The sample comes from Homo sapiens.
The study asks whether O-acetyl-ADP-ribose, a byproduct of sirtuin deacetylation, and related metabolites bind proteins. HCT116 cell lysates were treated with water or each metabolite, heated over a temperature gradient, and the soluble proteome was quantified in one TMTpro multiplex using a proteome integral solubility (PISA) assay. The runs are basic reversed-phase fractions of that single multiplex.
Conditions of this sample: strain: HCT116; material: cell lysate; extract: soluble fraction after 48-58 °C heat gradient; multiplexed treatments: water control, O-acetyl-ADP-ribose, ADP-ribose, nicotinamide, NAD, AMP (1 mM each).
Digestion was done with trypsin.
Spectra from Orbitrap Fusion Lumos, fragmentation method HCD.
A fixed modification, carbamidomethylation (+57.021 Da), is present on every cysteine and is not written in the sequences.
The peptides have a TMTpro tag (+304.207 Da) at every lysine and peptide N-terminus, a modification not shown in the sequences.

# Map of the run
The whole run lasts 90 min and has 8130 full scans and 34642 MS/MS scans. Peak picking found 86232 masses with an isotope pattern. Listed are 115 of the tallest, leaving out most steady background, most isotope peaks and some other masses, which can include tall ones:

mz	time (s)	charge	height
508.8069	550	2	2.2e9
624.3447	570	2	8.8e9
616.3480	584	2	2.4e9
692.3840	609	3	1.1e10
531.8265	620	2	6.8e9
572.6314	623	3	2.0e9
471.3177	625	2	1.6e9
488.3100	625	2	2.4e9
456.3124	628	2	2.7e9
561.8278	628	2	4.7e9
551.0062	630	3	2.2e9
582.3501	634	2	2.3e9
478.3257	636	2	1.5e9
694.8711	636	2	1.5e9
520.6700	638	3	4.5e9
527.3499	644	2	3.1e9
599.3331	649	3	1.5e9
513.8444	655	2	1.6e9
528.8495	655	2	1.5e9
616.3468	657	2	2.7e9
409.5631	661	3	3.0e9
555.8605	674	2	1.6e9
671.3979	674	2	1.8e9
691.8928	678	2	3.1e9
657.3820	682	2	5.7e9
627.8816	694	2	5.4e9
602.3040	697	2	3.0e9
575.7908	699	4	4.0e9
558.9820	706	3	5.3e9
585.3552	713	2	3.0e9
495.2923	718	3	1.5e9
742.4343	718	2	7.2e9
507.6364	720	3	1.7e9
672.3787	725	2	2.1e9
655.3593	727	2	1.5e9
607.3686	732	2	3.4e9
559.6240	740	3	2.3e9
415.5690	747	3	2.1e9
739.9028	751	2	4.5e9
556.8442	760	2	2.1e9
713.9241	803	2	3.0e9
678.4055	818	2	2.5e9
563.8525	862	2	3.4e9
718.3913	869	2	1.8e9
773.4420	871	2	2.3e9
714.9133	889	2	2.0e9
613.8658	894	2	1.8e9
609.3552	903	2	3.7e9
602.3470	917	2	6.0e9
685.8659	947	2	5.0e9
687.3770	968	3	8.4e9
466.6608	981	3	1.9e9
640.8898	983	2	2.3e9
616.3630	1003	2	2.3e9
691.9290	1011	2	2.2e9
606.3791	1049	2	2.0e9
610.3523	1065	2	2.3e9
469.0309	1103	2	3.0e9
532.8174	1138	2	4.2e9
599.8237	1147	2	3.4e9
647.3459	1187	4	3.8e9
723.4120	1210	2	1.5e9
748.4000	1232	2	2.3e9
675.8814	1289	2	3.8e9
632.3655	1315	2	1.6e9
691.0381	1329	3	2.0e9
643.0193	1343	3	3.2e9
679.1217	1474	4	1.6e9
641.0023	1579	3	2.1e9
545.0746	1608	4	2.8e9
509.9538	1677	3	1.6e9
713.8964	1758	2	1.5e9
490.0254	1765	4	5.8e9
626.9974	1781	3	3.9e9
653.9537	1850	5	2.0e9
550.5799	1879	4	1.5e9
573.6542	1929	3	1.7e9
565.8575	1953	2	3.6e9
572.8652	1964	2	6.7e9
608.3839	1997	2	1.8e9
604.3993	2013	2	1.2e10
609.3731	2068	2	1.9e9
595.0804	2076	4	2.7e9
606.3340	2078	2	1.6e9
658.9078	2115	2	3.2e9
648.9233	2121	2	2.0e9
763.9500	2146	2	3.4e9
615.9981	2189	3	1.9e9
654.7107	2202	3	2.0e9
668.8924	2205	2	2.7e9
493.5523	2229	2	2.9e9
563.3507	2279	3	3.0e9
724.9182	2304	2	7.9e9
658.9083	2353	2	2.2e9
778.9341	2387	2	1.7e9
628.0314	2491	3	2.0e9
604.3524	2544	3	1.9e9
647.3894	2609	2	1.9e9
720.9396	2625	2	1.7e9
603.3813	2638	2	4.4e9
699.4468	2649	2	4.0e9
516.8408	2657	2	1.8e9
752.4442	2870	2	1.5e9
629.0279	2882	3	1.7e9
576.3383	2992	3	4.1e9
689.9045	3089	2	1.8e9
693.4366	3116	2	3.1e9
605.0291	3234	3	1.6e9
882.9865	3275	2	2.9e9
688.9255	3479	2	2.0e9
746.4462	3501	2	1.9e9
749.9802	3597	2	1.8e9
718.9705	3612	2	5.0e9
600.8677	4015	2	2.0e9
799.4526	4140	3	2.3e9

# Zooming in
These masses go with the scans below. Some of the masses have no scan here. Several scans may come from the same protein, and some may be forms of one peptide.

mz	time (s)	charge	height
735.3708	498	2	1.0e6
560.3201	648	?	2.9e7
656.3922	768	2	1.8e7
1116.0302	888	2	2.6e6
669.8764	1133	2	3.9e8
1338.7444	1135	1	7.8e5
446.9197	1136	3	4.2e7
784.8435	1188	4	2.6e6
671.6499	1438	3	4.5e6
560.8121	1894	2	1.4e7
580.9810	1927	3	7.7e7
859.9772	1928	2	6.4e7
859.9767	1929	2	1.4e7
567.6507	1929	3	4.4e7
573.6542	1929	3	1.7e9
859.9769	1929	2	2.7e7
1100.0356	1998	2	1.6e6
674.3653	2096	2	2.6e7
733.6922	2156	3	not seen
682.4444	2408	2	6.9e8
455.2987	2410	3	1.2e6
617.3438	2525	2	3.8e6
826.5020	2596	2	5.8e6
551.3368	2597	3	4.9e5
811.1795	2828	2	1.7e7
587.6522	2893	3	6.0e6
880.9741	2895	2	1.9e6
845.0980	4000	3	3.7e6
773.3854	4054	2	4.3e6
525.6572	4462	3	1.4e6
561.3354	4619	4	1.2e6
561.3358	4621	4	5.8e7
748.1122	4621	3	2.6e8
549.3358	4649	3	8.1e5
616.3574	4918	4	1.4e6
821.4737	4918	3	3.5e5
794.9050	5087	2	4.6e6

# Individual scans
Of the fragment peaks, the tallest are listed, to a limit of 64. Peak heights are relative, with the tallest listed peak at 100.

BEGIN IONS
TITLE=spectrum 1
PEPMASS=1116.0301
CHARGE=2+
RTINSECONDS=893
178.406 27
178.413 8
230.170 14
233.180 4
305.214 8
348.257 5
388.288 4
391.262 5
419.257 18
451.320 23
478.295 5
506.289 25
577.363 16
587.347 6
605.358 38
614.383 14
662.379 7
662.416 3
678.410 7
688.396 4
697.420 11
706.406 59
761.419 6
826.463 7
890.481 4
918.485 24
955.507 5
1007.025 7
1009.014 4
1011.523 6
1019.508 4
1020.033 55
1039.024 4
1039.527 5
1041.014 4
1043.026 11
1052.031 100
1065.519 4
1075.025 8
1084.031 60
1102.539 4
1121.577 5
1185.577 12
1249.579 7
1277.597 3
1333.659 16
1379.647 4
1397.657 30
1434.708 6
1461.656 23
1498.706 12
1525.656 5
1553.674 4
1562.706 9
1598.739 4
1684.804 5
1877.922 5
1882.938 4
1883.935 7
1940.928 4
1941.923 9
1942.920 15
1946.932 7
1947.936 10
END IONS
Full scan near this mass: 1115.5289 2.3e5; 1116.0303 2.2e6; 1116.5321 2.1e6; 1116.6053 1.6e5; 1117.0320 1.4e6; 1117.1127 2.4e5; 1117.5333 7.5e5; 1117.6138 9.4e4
Labelled peaks:
ion	m/z
cleaved tag	305.214
a1	391.262
b1	419.257
y1	451.320
a2	478.295
b2	506.289
a3	577.363
b3-H2O	587.347
b3	605.358
y2	614.383
a4	678.410
b4-H2O	688.396
y3-CH4SO	697.420
b4	706.406
y3	761.419
y4-CH4SO	826.463
b6	918.485
y5-CH4SO	955.507
y5	1019.508
prec-CH4SO++	1084.031
y7-CH4SO	1249.579
y9-CH4SO	1461.656
y9	1525.656
b11-CH4SO	1553.674
y10-CH4SO	1562.706
Best hit: NSVTPDMM(diox)EEM(ox)YK (tentative) / NSVTPDM(diox)MEEM(ox)YK (tentative)

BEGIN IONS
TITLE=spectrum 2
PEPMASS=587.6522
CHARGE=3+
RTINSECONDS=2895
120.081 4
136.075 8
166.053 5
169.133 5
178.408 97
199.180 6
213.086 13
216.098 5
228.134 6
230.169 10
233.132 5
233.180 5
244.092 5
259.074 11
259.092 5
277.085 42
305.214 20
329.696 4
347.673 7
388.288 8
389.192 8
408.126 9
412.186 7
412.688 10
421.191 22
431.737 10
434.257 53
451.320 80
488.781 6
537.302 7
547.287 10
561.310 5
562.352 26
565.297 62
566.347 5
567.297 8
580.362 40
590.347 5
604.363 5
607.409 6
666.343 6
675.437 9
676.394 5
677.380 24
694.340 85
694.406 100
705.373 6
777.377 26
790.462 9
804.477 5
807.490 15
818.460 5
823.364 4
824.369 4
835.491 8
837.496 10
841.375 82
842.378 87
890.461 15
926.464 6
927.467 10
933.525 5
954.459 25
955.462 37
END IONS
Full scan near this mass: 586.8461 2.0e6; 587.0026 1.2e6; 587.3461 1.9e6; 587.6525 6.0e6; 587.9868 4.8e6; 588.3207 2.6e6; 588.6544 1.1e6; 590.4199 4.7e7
Labelled peaks:
ion	m/z
internal NE-CO	216.098
internal LN	228.134
internal NE	244.092
internal EM(ox)-H2O	259.074
internal EM(ox)	277.085
cleaved tag	305.214
internal MEM(ox)	408.126
b1	434.257
y1	451.320
a2	537.302
b2-H2O	547.287
y2-H2O	562.352
b2	565.297
y2	580.362
a3	666.343
y3-H2O	676.394
y3-NH3	677.380
b3	694.340
y3	694.406
b4-CH4SO	777.377
y4-NH3	790.462
y4	807.490
b4-H2O	823.364
b4-H2O 13C	824.369
b4	841.375
b4 13C	842.378
b5-CH4SO	890.461
a5	926.464
b5	954.459
Best hit: EMEM(ox)LLNEK (confident)

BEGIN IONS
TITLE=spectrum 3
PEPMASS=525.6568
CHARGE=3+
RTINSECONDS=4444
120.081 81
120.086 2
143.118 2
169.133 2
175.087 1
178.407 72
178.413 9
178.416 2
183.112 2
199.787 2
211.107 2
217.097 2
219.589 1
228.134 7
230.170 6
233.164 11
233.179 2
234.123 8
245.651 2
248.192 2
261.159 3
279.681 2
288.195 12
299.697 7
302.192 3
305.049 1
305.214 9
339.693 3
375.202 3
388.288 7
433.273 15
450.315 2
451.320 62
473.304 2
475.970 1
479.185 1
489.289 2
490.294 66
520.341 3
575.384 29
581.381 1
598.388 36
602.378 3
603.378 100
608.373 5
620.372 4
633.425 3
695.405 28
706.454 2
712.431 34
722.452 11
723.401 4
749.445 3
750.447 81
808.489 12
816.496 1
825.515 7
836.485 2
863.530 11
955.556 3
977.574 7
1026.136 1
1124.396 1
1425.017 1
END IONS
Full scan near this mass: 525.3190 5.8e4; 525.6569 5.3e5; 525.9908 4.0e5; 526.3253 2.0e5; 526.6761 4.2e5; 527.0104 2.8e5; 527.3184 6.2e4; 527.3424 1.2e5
Labelled peaks:
ion	m/z
Imm-F	120.081
internal LN	228.134
internal IF-CO	233.164
internal IF	261.159
y2++	299.697
cleaved tag	305.214
internal FLN	375.202
b1	433.273
y1	451.320
b2	490.294
a3	575.384
y2	598.388
b3	603.378
y3-NH3	695.405
y3	712.431
a4	722.452
b4	750.447
y4-NH3	808.489
y4	825.515
b5	863.530
y5-NH3	955.556
b6	977.574
Best hit: QGIFLNFK (confident)

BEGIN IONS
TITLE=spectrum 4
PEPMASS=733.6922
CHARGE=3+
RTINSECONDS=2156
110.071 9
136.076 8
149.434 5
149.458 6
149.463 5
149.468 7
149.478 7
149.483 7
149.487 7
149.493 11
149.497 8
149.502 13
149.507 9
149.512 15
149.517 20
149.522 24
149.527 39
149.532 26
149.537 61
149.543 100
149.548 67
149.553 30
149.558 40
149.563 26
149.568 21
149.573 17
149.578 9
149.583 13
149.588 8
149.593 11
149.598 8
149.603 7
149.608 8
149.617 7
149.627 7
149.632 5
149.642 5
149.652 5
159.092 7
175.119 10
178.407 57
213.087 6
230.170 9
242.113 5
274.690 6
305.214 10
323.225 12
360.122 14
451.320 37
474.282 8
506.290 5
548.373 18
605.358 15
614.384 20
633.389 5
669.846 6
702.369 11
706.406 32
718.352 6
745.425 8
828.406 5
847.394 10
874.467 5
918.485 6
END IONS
Labelled peaks:
ion	m/z
Imm-Y	136.076
cleaved tag	305.214
y1	451.320
b2	506.290
b3	605.358
y2	614.384
b4	706.406
y3	745.425
y11++	847.394
y4	874.467
b6	918.485
Best hit: NSVTPDM(ox)MEEMYK (tentative) / NSVTPDMM(ox)EEMYK (tentative)

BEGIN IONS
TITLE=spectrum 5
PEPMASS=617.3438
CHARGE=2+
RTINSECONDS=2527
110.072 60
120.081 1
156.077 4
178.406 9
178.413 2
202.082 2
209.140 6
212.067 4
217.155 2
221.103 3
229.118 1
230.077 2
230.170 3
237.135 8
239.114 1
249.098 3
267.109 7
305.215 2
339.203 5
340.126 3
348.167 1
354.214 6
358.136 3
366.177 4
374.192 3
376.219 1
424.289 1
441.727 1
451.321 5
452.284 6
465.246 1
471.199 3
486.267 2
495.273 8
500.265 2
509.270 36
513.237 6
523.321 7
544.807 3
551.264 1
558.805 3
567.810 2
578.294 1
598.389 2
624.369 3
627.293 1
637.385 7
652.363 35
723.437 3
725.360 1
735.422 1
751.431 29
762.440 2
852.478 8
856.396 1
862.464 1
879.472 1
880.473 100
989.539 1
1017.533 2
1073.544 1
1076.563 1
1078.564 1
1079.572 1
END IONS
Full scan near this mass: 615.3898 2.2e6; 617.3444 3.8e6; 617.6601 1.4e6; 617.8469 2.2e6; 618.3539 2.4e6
Labelled peaks:
ion	m/z
Imm-H	110.072
Imm-F	120.081
internal HV-CO	209.140
y2	217.155
internal EV	229.118
internal HV	237.135
internal EH-CO	239.114
internal EH-H2O	249.098
internal EH	267.109
cleaved tag	305.215
internal VEH-H2O	348.167
y3	354.214
internal VEH	366.177
a1	424.289
b1	452.284
y4-H2O	465.246
b6-H2O++	500.265
b6++	509.270
b2	523.321
b7++	558.805
a3	624.369
b3	652.363
a4	723.437
b4	751.431
a5	852.478
b5-H2O	862.464
b5	880.473
a6	989.539
b6	1017.533
Best hit: FAEVEHVV (confident)

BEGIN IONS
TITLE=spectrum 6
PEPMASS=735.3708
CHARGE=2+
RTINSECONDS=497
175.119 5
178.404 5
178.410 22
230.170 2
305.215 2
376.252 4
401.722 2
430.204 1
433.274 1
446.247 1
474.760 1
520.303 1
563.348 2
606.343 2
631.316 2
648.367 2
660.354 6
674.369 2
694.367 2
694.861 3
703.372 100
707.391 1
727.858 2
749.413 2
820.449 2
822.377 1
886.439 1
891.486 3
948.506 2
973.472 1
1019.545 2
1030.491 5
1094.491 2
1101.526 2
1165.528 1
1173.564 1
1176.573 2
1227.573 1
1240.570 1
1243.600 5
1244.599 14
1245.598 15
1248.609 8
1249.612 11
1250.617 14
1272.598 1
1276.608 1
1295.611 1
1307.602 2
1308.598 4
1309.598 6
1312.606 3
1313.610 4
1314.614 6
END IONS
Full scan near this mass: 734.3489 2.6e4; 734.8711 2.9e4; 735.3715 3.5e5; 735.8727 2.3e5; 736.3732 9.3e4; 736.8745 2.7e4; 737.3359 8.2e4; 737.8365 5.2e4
Labelled peaks:
ion	m/z
y1	175.119
cleaved tag	305.215
b1	376.252
b2	433.274
b3	520.303
b4	648.367
prec-CH4SO++	703.372
b5	749.413
b6	820.449
y8	822.377
y9-CH4SO	886.439
b7	891.486
b8	948.506
y10-CH4SO	973.472
b9	1019.545
y11-CH4SO	1030.491
y11	1094.491
b11	1295.611
Best hit: AGSQTAAGAM(ox)ER (fairly confident)

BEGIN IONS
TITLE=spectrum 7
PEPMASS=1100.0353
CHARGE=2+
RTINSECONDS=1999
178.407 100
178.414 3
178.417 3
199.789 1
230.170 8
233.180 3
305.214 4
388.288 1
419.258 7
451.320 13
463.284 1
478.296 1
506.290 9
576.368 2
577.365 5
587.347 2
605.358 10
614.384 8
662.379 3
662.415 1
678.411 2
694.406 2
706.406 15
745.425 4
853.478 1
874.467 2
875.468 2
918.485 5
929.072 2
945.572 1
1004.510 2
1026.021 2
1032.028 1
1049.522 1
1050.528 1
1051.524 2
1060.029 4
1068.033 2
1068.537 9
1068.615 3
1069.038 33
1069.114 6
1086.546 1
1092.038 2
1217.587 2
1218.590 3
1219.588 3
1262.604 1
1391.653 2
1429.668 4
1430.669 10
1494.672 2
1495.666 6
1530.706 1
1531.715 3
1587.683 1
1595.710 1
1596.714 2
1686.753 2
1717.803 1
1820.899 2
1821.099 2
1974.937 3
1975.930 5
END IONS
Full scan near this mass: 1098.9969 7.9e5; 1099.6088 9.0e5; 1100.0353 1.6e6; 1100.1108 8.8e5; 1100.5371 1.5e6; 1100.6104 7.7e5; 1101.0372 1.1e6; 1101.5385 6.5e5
Labelled peaks:
ion	m/z
cleaved tag	305.214
b1	419.258
y1	451.320
a2	478.296
b2	506.290
a3	577.365
b3-H2O	587.347
b3	605.358
y2	614.384
a4	678.411
b4	706.406
y3	745.425
y4	874.467
b6	918.485
b7	1049.522
b7 13C	1050.528
b7 13C2	1051.524
prec-CH4SO++	1068.033
y6-CH4SO	1086.546
y7-CH4SO	1217.587
y7-CH4SO 13C	1218.590
y7-CH4SO 13C2	1219.588
y9-CH4SO	1429.668
y10-CH4SO	1530.706
Best hit: NSVTPDMM(ox)EEMYK (fairly confident) / NSVTPDM(ox)MEEMYK (doubtful)

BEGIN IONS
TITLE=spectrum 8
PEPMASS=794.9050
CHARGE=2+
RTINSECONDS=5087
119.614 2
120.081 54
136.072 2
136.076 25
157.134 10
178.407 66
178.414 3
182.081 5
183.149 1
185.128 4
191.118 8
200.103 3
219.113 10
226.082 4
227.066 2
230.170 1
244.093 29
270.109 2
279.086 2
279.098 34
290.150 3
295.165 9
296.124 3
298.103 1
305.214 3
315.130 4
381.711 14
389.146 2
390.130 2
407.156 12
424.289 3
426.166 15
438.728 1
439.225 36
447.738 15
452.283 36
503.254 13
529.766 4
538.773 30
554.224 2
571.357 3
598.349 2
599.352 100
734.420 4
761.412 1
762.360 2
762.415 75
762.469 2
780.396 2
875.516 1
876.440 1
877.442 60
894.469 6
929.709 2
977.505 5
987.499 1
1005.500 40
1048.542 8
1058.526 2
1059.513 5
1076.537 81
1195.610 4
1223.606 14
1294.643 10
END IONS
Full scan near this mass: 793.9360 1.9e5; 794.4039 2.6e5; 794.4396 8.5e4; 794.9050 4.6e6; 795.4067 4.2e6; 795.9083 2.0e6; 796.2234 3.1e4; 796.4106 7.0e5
Labelled peaks:
ion	m/z
Imm-F	120.081
Imm-Y	136.076
internal AI-CO	157.134
y1	182.081
internal AI	185.128
internal AF-CO	191.118
internal QA	200.103
internal AF	219.113
internal DQ	244.093
internal YD	279.098
internal AFA	290.150
y2	295.165
cleaved tag	305.214
internal DQA	315.130
internal YDQ	407.156
a1	424.289
internal FYD	426.166
b1	452.283
internal FYDQ	554.224
a2	571.357
b2	599.352
a3	734.420
b3	762.415
b4	877.442
a5	977.505
b5-H2O	987.499
b5	1005.500
a6	1048.542
b6-H2O	1058.526
b6-NH3	1059.513
b6	1076.537
a7	1195.610
b7	1223.606
b8	1294.643
Best hit: FFYDQAFAIY (confident)

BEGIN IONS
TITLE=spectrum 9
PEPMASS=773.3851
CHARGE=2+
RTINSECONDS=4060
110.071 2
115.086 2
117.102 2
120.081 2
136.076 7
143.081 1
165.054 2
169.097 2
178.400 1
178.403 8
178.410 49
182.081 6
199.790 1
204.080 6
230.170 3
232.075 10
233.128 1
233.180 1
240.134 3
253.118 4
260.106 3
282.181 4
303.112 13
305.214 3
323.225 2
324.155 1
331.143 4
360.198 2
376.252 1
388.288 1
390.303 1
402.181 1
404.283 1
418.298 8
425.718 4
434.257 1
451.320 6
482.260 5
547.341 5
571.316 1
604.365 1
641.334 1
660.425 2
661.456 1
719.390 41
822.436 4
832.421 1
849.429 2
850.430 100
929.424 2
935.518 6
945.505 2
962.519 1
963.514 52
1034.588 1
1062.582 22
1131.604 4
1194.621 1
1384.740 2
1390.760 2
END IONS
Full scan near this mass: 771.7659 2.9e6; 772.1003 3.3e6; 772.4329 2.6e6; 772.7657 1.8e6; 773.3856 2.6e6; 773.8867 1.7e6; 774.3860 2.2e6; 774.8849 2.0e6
Labelled peaks:
ion	m/z
internal AA-CO	115.086
Imm-Y	136.076
internal AA	143.081
y1	182.081
internal CA-CO	204.080
internal CA	232.075
y2	253.118
internal VC	260.106
internal CAA	303.112
cleaved tag	305.214
y3	324.155
internal VCA	331.143
a1	390.303
internal VCAA	402.181
b1	418.298
b2	547.341
b3	604.365
b4	719.390
a5	822.436
b5-H2O	832.421
b5	850.430
a6	935.518
b6-H2O	945.505
b6	963.514
a7	1034.588
b7	1062.582
Best hit: IEGDMIVCAAY (confident)

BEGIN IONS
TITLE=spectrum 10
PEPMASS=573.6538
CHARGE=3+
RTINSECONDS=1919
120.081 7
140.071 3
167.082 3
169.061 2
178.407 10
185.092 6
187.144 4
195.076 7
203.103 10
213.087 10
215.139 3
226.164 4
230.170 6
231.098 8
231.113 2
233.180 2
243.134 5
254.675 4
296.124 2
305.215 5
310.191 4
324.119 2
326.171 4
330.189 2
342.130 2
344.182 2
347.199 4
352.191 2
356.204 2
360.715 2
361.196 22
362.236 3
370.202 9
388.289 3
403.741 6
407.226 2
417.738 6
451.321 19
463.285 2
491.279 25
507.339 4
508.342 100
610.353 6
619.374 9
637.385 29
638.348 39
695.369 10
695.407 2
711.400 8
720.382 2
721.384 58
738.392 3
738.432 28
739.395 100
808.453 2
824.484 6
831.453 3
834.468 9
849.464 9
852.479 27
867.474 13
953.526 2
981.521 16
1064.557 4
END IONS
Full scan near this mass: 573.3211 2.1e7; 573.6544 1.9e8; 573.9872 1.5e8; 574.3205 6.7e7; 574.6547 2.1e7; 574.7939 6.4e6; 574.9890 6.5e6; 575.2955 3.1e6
Labelled peaks:
ion	m/z
Imm-F	120.081
internal TI-CO	187.144
internal ET-CO	203.103
internal ET-H2O	213.087
internal TI	215.139
y1++	226.164
internal ET	231.098
internal IE	243.134
y2++	254.675
cleaved tag	305.215
y3-H2O++	310.191
internal TIE-H2O	326.171
internal TIE	344.182
y4-H2O++	360.715
b1	362.236
y1	451.321
a2	463.285
b2	491.279
y2	508.342
a3	610.353
y3-H2O	619.374
y3	637.385
b3	638.348
a4	711.400
b4-H2O	721.384
y4	738.432
b4	739.395
a5	824.484
b5-H2O	834.468
y5-H2O	849.464
b5	852.479
y5	867.474
a6	953.526
b6	981.521
b7-H2O	1064.557
Best hit: GEFTIETEGK (confident)

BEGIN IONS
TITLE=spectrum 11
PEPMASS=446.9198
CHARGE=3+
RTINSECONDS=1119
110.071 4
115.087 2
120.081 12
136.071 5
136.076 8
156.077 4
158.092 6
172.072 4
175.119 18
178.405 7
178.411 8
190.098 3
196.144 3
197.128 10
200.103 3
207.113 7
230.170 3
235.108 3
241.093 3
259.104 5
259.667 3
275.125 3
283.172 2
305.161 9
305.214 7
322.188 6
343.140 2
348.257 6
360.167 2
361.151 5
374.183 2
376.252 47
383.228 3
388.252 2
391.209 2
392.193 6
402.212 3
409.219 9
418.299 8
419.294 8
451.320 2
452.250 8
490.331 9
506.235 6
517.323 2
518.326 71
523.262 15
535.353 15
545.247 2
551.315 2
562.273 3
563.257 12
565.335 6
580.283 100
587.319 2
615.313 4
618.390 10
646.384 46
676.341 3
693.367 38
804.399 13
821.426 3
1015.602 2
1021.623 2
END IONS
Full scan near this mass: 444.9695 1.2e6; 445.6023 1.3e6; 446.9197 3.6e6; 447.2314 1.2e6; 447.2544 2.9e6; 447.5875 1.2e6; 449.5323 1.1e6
Labelled peaks:
ion	m/z
Imm-F	120.081
y1-NH3	158.092
internal GN	172.072
y1	175.119
internal AQ	200.103
internal SF-CO	207.113
internal SF	235.108
internal GNS-H2O	241.093
internal GNS	259.104
y2-NH3	305.161
cleaved tag	305.214
y2	322.188
a1	348.257
b1	376.252
y3-H2O	391.209
y3-NH3	392.193
y7-H2O++	402.212
y3	409.219
a2	419.294
a3	490.331
y4-NH3	506.235
b3	518.326
y4	523.262
y5-H2O	562.273
y5-NH3	563.257
y5	580.283
a4	618.390
b4	646.384
y6-NH3	676.341
y6	693.367
y7-NH3	804.399
y7	821.426
Best hit: AAAQIGNSFR (confident)

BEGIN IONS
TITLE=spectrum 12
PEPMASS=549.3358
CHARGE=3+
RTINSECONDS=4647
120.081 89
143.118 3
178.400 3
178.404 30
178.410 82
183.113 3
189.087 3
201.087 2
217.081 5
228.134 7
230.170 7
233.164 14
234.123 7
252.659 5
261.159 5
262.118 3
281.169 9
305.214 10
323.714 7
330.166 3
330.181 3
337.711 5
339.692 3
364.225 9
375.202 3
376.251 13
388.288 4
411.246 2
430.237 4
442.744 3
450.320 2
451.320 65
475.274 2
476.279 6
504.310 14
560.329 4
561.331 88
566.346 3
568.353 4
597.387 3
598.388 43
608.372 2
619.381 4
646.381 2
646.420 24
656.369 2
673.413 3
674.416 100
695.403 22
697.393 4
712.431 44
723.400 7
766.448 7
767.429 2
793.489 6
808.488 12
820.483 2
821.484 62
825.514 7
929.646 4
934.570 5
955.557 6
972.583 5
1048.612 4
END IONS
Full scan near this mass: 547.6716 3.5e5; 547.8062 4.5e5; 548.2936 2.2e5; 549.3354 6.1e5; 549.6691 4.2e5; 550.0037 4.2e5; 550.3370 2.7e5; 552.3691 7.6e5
Against scan 3, this peptide measures about 71.04 Da heavier. Shared peaks include scan 3's y1, y2, y3 and y4. Shifted by that mass: that scan's b1 to 504.310 (b2 here), b2 to 561.331 (b3 here), b3 to 674.416 (b4 here), b4 to 821.484 (b5 here), b5 to 934.570 (b6 here).
Labelled peaks:
ion	m/z
Imm-F	120.081
internal LN	228.134
internal IF-CO	233.164
internal NF-CO	234.123
internal IF	261.159
internal NF	262.118
cleaved tag	305.214
internal FLN	375.202
b1	376.251
y1	451.320
b2	504.310
b3	561.331
y2	598.388
a4	646.420
b4	674.416
y3-NH3	695.403
y3	712.431
a5	793.489
y4-NH3	808.488
b5	821.484
y4	825.514
b6	934.570
y5-NH3	955.557
y5	972.583
b7	1048.612
Best hit: AQGIFLNFK (confident)

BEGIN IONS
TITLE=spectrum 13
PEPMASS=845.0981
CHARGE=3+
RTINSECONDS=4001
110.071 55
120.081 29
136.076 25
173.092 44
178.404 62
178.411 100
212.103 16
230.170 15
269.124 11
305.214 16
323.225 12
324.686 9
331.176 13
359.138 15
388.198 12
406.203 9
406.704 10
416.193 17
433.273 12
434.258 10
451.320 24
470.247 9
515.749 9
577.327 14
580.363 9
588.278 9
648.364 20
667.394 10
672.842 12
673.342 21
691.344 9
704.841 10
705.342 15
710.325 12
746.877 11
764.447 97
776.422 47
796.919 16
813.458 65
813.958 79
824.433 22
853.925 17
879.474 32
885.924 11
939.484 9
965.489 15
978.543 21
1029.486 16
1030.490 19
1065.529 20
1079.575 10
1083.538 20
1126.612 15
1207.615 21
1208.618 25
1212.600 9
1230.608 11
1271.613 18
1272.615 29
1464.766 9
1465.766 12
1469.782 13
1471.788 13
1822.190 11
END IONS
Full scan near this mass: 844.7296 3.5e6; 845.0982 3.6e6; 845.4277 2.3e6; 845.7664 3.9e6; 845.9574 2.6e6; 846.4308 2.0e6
Labelled peaks:
ion	m/z
Imm-H	110.071
Imm-F	120.081
cleaved tag	305.214
b1	434.258
y1	451.320
y2	580.363
y3	667.394
b9++	704.841
b9++ 13C	705.342
y4	764.447
y5	879.474
b6-CH4SO	965.489
y6	978.543
b6	1029.486
b6 13C	1030.490
b8-CH4SO	1207.615
b8-CH4SO 13C	1208.618
b8	1271.613
Best hit: EFTM(ox)AEIEHFVDPSEK (confident)

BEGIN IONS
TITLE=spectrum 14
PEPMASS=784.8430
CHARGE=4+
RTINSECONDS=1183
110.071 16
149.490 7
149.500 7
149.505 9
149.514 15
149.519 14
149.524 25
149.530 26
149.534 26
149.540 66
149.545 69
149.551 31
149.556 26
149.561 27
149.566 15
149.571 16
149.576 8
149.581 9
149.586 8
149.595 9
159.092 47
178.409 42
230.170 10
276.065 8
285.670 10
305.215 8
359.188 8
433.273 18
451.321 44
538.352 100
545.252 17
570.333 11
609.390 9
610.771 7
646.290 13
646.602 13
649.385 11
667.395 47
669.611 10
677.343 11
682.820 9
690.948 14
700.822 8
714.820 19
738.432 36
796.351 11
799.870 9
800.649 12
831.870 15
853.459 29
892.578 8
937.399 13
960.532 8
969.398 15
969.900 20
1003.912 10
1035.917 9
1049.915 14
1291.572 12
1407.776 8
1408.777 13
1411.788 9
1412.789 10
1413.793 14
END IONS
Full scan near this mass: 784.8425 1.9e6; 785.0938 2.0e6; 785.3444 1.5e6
Labelled peaks:
ion	m/z
Imm-H	110.071
Imm-W	159.092
internal CD	276.065
b2++	285.670
cleaved tag	305.215
b3++	359.188
b1	433.273
y1	451.321
y2	538.352
b6++	545.252
b2	570.333
b7++	610.771
b8++	646.290
b13+++	646.602
y3-H2O	649.385
y3	667.395
b9++	714.820
y4	738.432
b10++	796.351
b11++	831.870
y5	853.459
b13++	969.398
b13++ 13C	969.900
b8	1291.572
Best hit: QHM(ox)ENEMAHYACDCWDAESK (confident)
Likely also present: QEDIAVTGK (2+, m/z 784.96): y3 609.390, b3 677.343, y6 892.578, b6 960.532

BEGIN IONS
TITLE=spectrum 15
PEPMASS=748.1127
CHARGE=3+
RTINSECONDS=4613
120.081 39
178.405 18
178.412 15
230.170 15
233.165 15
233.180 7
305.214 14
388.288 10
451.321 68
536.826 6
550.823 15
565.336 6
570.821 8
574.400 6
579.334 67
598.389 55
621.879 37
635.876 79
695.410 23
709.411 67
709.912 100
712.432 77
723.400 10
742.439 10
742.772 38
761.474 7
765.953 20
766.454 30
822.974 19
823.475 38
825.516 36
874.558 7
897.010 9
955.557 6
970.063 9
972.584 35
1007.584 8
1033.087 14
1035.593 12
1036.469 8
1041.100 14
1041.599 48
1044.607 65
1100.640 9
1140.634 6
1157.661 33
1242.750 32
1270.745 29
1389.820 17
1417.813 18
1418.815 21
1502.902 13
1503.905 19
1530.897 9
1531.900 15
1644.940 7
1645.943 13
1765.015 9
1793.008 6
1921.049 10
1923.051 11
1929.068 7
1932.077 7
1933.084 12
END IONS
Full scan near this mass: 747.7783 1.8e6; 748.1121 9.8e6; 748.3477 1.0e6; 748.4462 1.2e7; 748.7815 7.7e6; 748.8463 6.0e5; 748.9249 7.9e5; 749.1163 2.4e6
Compared with scan 12, the neutral mass is about 596.33 Da heavier. Shared peaks include scan 12's y1, y2, y3 and y4. Shifted by that mass: scan 12's b1 to 972.584 (b6 here), b2 to 1100.640 (b7 here), b3 to 1157.661 (b8 here), b4 to 1270.745 (b9 here), b5 to 1417.813 (b10 here).
Labelled peaks:
ion	m/z
Imm-F	120.081
cleaved tag	305.214
y1	451.321
b7++	550.823
b8-NH3++	570.821
b2	574.400
b8++	579.334
y2	598.389
b9++	635.876
y3-NH3	695.410
b10++	709.411
b10++ 13C	709.912
y3	712.432
prec-NH3+++	742.439
b11++	765.953
b11++ 13C	766.454
b12++	822.974
y4	825.516
b6-NH3	955.557
b6	972.584
b7	1100.640
b8-NH3	1140.634
b8	1157.661
a9	1242.750
b9	1270.745
a10	1389.820
b10	1417.813
b10 13C	1418.815
a11	1502.902
a11 13C	1503.905
b11	1530.897
b11 13C	1531.900
b12	1644.940
b12 13C	1645.943
Best hit: LRPETAQGIFLNFK (confident)

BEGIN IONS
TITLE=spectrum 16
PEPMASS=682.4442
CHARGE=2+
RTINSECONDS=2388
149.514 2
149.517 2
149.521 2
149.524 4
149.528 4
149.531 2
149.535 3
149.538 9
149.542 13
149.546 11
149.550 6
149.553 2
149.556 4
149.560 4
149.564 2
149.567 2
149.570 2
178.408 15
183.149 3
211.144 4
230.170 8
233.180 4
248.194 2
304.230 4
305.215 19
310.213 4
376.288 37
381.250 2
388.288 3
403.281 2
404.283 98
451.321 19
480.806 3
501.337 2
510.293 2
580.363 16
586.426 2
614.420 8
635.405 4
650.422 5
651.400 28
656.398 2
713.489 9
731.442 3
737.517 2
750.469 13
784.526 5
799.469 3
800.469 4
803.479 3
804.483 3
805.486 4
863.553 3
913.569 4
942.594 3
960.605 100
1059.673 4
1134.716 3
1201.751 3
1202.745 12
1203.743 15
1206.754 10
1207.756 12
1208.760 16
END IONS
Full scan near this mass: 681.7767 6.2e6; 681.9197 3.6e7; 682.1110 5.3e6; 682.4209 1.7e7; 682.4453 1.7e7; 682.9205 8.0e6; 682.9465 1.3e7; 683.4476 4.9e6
Labelled peaks:
ion	m/z
internal PL-CO	183.149
internal PL	211.144
cleaved tag	305.215
internal PLV	310.213
a1	376.288
internal PLVA	381.250
b1	404.283
y1	451.321
y6++	480.806
b2	501.337
internal PLVAE	510.293
y2	580.363
a3	586.426
b3	614.420
y3	651.400
b4	713.489
y4	750.469
b5	784.526
y5	863.553
b6	913.569
y6-H2O	942.594
y6	960.605
Best hit: VPLVAEK (confident)

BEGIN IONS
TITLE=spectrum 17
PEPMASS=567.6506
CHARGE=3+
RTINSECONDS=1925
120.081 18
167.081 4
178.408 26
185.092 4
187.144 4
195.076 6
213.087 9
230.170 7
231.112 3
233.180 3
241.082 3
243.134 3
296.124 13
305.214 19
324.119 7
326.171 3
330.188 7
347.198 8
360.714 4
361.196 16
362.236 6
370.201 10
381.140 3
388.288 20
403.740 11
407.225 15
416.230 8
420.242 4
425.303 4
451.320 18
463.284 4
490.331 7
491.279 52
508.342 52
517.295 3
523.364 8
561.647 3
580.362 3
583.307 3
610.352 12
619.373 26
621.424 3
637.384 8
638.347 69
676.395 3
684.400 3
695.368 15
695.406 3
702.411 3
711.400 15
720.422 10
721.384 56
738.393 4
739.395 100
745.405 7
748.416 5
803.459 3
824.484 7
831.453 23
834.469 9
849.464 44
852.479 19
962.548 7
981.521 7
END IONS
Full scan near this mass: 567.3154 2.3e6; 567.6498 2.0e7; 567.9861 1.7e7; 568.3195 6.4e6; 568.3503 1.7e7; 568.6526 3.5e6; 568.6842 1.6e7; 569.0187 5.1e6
Against scan 10, the neutral mass is about 18.01 Da lighter. The peaks in common include that scan's b2, b3, b4, b5, b6, y1, y2 and y3. Moved by the same mass: that scan's y4 to 720.422, y5 to 849.464.
Labelled peaks:
ion	m/z
Imm-F	120.081
internal ET(-h2o)-CO	185.092
internal ET(-h2o)-H2O	195.076
internal ET(-h2o)	213.087
internal IE	243.134
cleaved tag	305.214
internal IET(-h2o)	326.171
y4++	360.714
b1	362.236
y5-H2O++	416.230
y1	451.320
a2	463.284
y2-H2O	490.331
b2	491.279
y2	508.342
prec-H2O+++	561.647
a3	610.352
y3-H2O	619.373
y3	637.384
b3	638.347
y4-H2O	702.411
a4	711.400
y4	720.422
b4-H2O	721.384
b4	739.395
a5	824.484
y5-H2O	831.453
b5-H2O	834.469
y5	849.464
b5	852.479
y6	962.548
b6	981.521
Best hit: GEFTIET(-h2o)EGK (fairly confident)

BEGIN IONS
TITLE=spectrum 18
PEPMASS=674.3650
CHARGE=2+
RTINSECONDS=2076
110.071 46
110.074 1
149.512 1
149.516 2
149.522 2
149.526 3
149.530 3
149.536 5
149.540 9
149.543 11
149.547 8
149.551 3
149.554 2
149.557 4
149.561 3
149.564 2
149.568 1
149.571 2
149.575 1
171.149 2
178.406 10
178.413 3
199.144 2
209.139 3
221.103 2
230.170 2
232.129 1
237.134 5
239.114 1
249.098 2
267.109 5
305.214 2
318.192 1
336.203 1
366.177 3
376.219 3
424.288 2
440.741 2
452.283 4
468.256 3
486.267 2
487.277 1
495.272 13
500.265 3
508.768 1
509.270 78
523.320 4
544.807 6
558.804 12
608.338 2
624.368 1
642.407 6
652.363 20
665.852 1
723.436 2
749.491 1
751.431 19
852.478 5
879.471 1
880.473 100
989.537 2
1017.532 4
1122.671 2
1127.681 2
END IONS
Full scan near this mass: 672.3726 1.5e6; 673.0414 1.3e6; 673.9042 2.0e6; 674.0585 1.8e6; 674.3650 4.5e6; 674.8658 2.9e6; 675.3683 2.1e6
Compared with scan 5, this peptide measures about 114.04 Da heavier. The peaks in common include scan 5's b1, b2, b3, b4, b5, b6, b6++ and b7++. Moved by the same mass: scan 5's y3 to 468.256 (y4 here).
Labelled peaks:
ion	m/z
Imm-H	110.071
internal VV-CO	171.149
internal VV	199.144
internal HV-CO	209.139
y2	232.129
internal HV	237.134
internal EH-CO	239.114
internal EH-H2O	249.098
internal EH	267.109
cleaved tag	305.214
internal HVV	336.203
internal VEH	366.177
a1	424.288
b1	452.283
y4	468.256
b6-H2O++	500.265
b6++	509.270
b2	523.320
b7++	558.804
b8++	608.338
a3	624.368
b3	652.363
prec-NH3++	665.852
a4	723.436
b4	751.431
a5	852.478
b5	880.473
a6	989.537
b6	1017.532
Best hit: FAEVEHVVN (confident)

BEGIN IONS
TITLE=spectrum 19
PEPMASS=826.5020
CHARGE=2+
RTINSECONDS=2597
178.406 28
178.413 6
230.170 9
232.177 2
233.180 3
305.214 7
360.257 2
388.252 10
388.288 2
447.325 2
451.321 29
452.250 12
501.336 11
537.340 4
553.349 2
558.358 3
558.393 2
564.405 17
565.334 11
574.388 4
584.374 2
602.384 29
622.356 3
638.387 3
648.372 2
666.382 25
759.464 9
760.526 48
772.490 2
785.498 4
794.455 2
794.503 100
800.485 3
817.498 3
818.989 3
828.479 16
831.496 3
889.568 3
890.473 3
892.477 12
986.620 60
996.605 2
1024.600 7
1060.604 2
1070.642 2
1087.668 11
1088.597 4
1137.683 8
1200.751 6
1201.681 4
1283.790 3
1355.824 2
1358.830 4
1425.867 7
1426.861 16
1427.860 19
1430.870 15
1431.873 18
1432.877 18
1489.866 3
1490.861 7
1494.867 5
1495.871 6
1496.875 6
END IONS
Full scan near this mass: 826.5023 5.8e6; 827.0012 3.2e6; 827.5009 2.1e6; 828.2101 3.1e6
Labelled peaks:
ion	m/z
cleaved tag	305.214
y1	451.321
b1	452.250
b2-CH4SO	501.336
a2	537.340
y2	564.405
b2	565.334
b3-CH4SO	602.384
a3	638.387
b3-H2O	648.372
b3	666.382
y4	760.526
prec-CH4SO++	794.503
prec-H2O++	817.498
b5-CH4SO	828.479
y5	889.568
b5	892.477
y6	986.620
b7-CH4SO	1024.600
a7	1060.604
y7-NH3	1070.642
y7	1087.668
b7	1088.597
b8-CH4SO	1137.683
y8	1200.751
b8	1201.681
Best hit: M(ox)LTPEPVLK (confident)

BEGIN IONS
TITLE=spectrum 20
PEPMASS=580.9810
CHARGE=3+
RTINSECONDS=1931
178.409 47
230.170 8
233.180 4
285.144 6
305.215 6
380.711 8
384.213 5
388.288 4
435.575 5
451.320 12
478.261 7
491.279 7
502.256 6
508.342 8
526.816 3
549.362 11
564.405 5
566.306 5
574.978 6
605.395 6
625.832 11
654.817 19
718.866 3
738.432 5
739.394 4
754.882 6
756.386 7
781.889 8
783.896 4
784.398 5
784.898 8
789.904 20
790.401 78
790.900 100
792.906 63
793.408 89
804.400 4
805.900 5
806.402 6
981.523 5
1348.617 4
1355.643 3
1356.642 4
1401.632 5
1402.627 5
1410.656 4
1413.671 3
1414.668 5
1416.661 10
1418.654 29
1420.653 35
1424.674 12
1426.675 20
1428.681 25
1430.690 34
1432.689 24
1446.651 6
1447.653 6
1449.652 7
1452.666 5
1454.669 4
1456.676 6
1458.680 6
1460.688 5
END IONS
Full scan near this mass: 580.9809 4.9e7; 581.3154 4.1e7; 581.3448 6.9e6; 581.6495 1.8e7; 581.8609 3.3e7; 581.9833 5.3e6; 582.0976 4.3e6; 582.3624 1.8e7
Labelled peaks: none made
Best hit: no confident match

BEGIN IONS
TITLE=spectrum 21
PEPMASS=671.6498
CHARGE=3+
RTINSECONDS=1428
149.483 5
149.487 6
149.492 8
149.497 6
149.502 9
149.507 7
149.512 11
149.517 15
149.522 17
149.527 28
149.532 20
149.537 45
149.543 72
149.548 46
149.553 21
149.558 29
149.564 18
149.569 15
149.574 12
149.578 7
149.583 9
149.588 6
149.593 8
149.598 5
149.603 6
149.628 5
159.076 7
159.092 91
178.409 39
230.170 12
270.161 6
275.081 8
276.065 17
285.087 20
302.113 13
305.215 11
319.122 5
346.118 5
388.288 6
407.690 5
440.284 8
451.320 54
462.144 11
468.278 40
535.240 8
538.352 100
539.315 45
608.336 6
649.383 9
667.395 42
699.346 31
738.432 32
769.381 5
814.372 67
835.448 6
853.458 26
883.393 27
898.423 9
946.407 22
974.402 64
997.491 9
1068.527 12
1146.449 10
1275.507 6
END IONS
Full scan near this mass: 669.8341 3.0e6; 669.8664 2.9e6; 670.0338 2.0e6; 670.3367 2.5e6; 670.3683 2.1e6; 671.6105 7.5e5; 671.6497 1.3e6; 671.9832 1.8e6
Relative to scan 14, the neutral mass is about 1123.42 Da lighter. Recurring here: that scan's y1, y2, y3, y4 and y5.
Labelled peaks:
ion	m/z
Imm-W	159.092
internal CD	276.065
internal WD	302.113
cleaved tag	305.215
a1	440.284
y1	451.320
internal DCW	462.144
b1	468.278
y2	538.352
b2	539.315
y3-H2O	649.383
y3	667.395
b3	699.346
y4	738.432
b4	814.372
y5-H2O	835.448
y5	853.458
a5	946.407
b5	974.402
b7	1275.507
Best hit: YACDCWDAESK (confident)

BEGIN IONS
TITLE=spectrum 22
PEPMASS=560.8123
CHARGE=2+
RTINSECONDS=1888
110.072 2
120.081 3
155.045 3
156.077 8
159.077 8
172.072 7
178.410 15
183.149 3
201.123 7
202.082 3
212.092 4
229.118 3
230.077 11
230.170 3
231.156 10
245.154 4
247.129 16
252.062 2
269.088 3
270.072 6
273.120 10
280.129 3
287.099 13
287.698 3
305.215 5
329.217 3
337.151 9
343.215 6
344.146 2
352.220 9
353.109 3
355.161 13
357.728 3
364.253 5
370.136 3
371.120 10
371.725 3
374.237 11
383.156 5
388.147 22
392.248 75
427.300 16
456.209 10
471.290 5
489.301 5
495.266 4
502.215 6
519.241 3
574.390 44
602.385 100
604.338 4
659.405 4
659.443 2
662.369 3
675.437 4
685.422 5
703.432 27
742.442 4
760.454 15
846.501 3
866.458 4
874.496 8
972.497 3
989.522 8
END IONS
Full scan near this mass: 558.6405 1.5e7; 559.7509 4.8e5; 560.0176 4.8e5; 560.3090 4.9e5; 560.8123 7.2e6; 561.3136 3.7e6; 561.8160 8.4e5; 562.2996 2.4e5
Labelled peaks:
ion	m/z
internal TG	159.077
internal GN	172.072
internal ND-CO	202.082
y2-H2O	229.118
internal ND	230.077
y2	247.129
internal TGN	273.120
internal GND	287.099
cleaved tag	305.215
y3-NH3	344.146
a1	364.253
internal TGND	388.147
b1	392.248
b2-H2O	471.290
b2	489.301
y5-NH3	502.215
y5	519.241
a3	574.390
b3	602.385
a4	675.437
b4-H2O	685.422
b4	703.432
b5-H2O	742.442
b5	760.454
a6	846.501
b6	874.496
b7-NH3	972.497
b7	989.522
Best hit: SPITGNDL (confident)

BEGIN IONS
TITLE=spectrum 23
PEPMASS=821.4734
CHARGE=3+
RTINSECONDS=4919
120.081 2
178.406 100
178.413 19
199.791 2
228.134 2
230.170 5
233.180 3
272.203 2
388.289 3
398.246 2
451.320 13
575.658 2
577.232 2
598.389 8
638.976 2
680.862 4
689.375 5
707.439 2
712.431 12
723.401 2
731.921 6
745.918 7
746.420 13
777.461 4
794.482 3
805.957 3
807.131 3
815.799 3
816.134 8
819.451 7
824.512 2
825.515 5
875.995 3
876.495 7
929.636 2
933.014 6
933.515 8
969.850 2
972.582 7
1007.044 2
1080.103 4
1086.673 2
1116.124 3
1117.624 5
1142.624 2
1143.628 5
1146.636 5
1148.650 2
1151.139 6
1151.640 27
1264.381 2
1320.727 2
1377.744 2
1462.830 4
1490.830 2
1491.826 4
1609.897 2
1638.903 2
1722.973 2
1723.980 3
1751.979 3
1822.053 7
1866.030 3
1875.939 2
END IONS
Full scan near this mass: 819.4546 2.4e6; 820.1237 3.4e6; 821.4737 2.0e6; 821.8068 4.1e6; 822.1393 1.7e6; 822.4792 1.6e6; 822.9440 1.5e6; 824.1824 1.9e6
Relative to scan 15, this peptide measures about 220.08 Da heavier. The peaks in common include scan 15's y1, y2, y3 and y4. Moved by the same mass, divided by the ion's charge: scan 15's b2 to 794.482 (b4 here), b7 to 1320.727 (b9 here), b8 to 1377.744 (b10 here), b8++ to 689.375 (b10++ here), b9 to 1490.830 (b11 here).
Labelled peaks:
ion	m/z
Imm-F	120.081
y1	451.320
y2	598.389
b10-NH3++	680.862
b10++	689.375
y3	712.431
b11++	745.918
b11++ 13C	746.420
b4-NH3	777.461
b4	794.482
prec-NH3+++	815.799
b12++	819.451
y4	825.515
b13++	875.995
b14++	933.014
b14++ 13C	933.515
y5	972.582
b9	1320.727
b10	1377.744
a11	1462.830
b11	1490.830
Best hit: GYLRPETAQGIFLNFK (confident)

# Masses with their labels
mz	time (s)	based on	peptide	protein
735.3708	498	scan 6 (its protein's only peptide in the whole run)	AGSQTAAGAM(ox)ER	PDE12 (rests on one peptide)
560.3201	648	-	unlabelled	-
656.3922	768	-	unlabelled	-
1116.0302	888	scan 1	NSVTPDMM(diox)EEM(ox)YK (site uncertain)	RPL5
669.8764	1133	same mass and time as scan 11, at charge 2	AAAQIGNSFR	GARS1
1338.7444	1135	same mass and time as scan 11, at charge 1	AAAQIGNSFR	GARS1
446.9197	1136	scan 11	AAAQIGNSFR	GARS1
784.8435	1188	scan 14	QHM(ox)ENEMAHYACDCWDAESK	GARS1
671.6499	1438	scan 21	YACDCWDAESK	GARS1
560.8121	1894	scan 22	SPITGNDL	GARS1
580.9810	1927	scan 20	unlabelled	-
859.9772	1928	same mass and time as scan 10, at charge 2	GEFTIETEGK	GARS1
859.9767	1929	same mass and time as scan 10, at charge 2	GEFTIETEGK	GARS1
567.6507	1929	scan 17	GEFTIET(-h2o)EGK	GARS1
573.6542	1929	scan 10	GEFTIETEGK	GARS1
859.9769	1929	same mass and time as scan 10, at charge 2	GEFTIETEGK	GARS1
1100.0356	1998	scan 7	NSVTPDMM(ox)EEMYK (site uncertain)	RPL5
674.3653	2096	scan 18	FAEVEHVVN	DCXR
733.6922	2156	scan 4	NSVTPDM(ox)MEEMYK (site uncertain)	RPL5
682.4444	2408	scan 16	VPLVAEK	GARS1
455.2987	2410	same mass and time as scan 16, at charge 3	VPLVAEK	GARS1
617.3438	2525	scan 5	FAEVEHVV	DCXR
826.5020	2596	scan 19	M(ox)LTPEPVLK	GARS1
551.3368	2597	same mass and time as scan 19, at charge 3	M(ox)LTPEPVLK	GARS1
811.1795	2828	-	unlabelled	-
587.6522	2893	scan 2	EMEM(ox)LLNEK	GARS1
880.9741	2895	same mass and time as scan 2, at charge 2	EMEM(ox)LLNEK	GARS1
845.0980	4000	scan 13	EFTM(ox)AEIEHFVDPSEK	GARS1
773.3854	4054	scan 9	IEGDMIVCAAY	RPL5
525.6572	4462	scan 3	QGIFLNFK	GARS1
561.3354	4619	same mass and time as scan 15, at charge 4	LRPETAQGIFLNFK	GARS1
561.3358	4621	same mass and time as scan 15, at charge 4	LRPETAQGIFLNFK	GARS1
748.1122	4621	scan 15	LRPETAQGIFLNFK	GARS1
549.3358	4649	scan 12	AQGIFLNFK	GARS1
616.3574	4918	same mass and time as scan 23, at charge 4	GYLRPETAQGIFLNFK	GARS1
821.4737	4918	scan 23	GYLRPETAQGIFLNFK	GARS1
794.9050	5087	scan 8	FFYDQAFAIY	GARS1

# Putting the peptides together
- Scans 1, 4, 7 and 9: 2 peptides of Large ribosomal subunit protein uL18 (RPL5, P46777). These scans cover residues 69-79 and 229-241 of its 297 residues.
- Scans 2, 3, 8, 10, 11, 12, 13, 14, 15, 16, 17, 19, 21, 22 and 23: 14 peptides of Glycine--tRNA ligase (GARS1, P41250). These scans cover residues 132-141, 182-190, 265-272, 294-309, 322-331, 345-360, 431-450, 478-484 and 529-547 of its 739 residues.
- Scans 5 and 18: 2 peptides of L-xylulose reductase (DCXR, Q7Z4W1). These scans cover residues 209-217 of its 244 residues.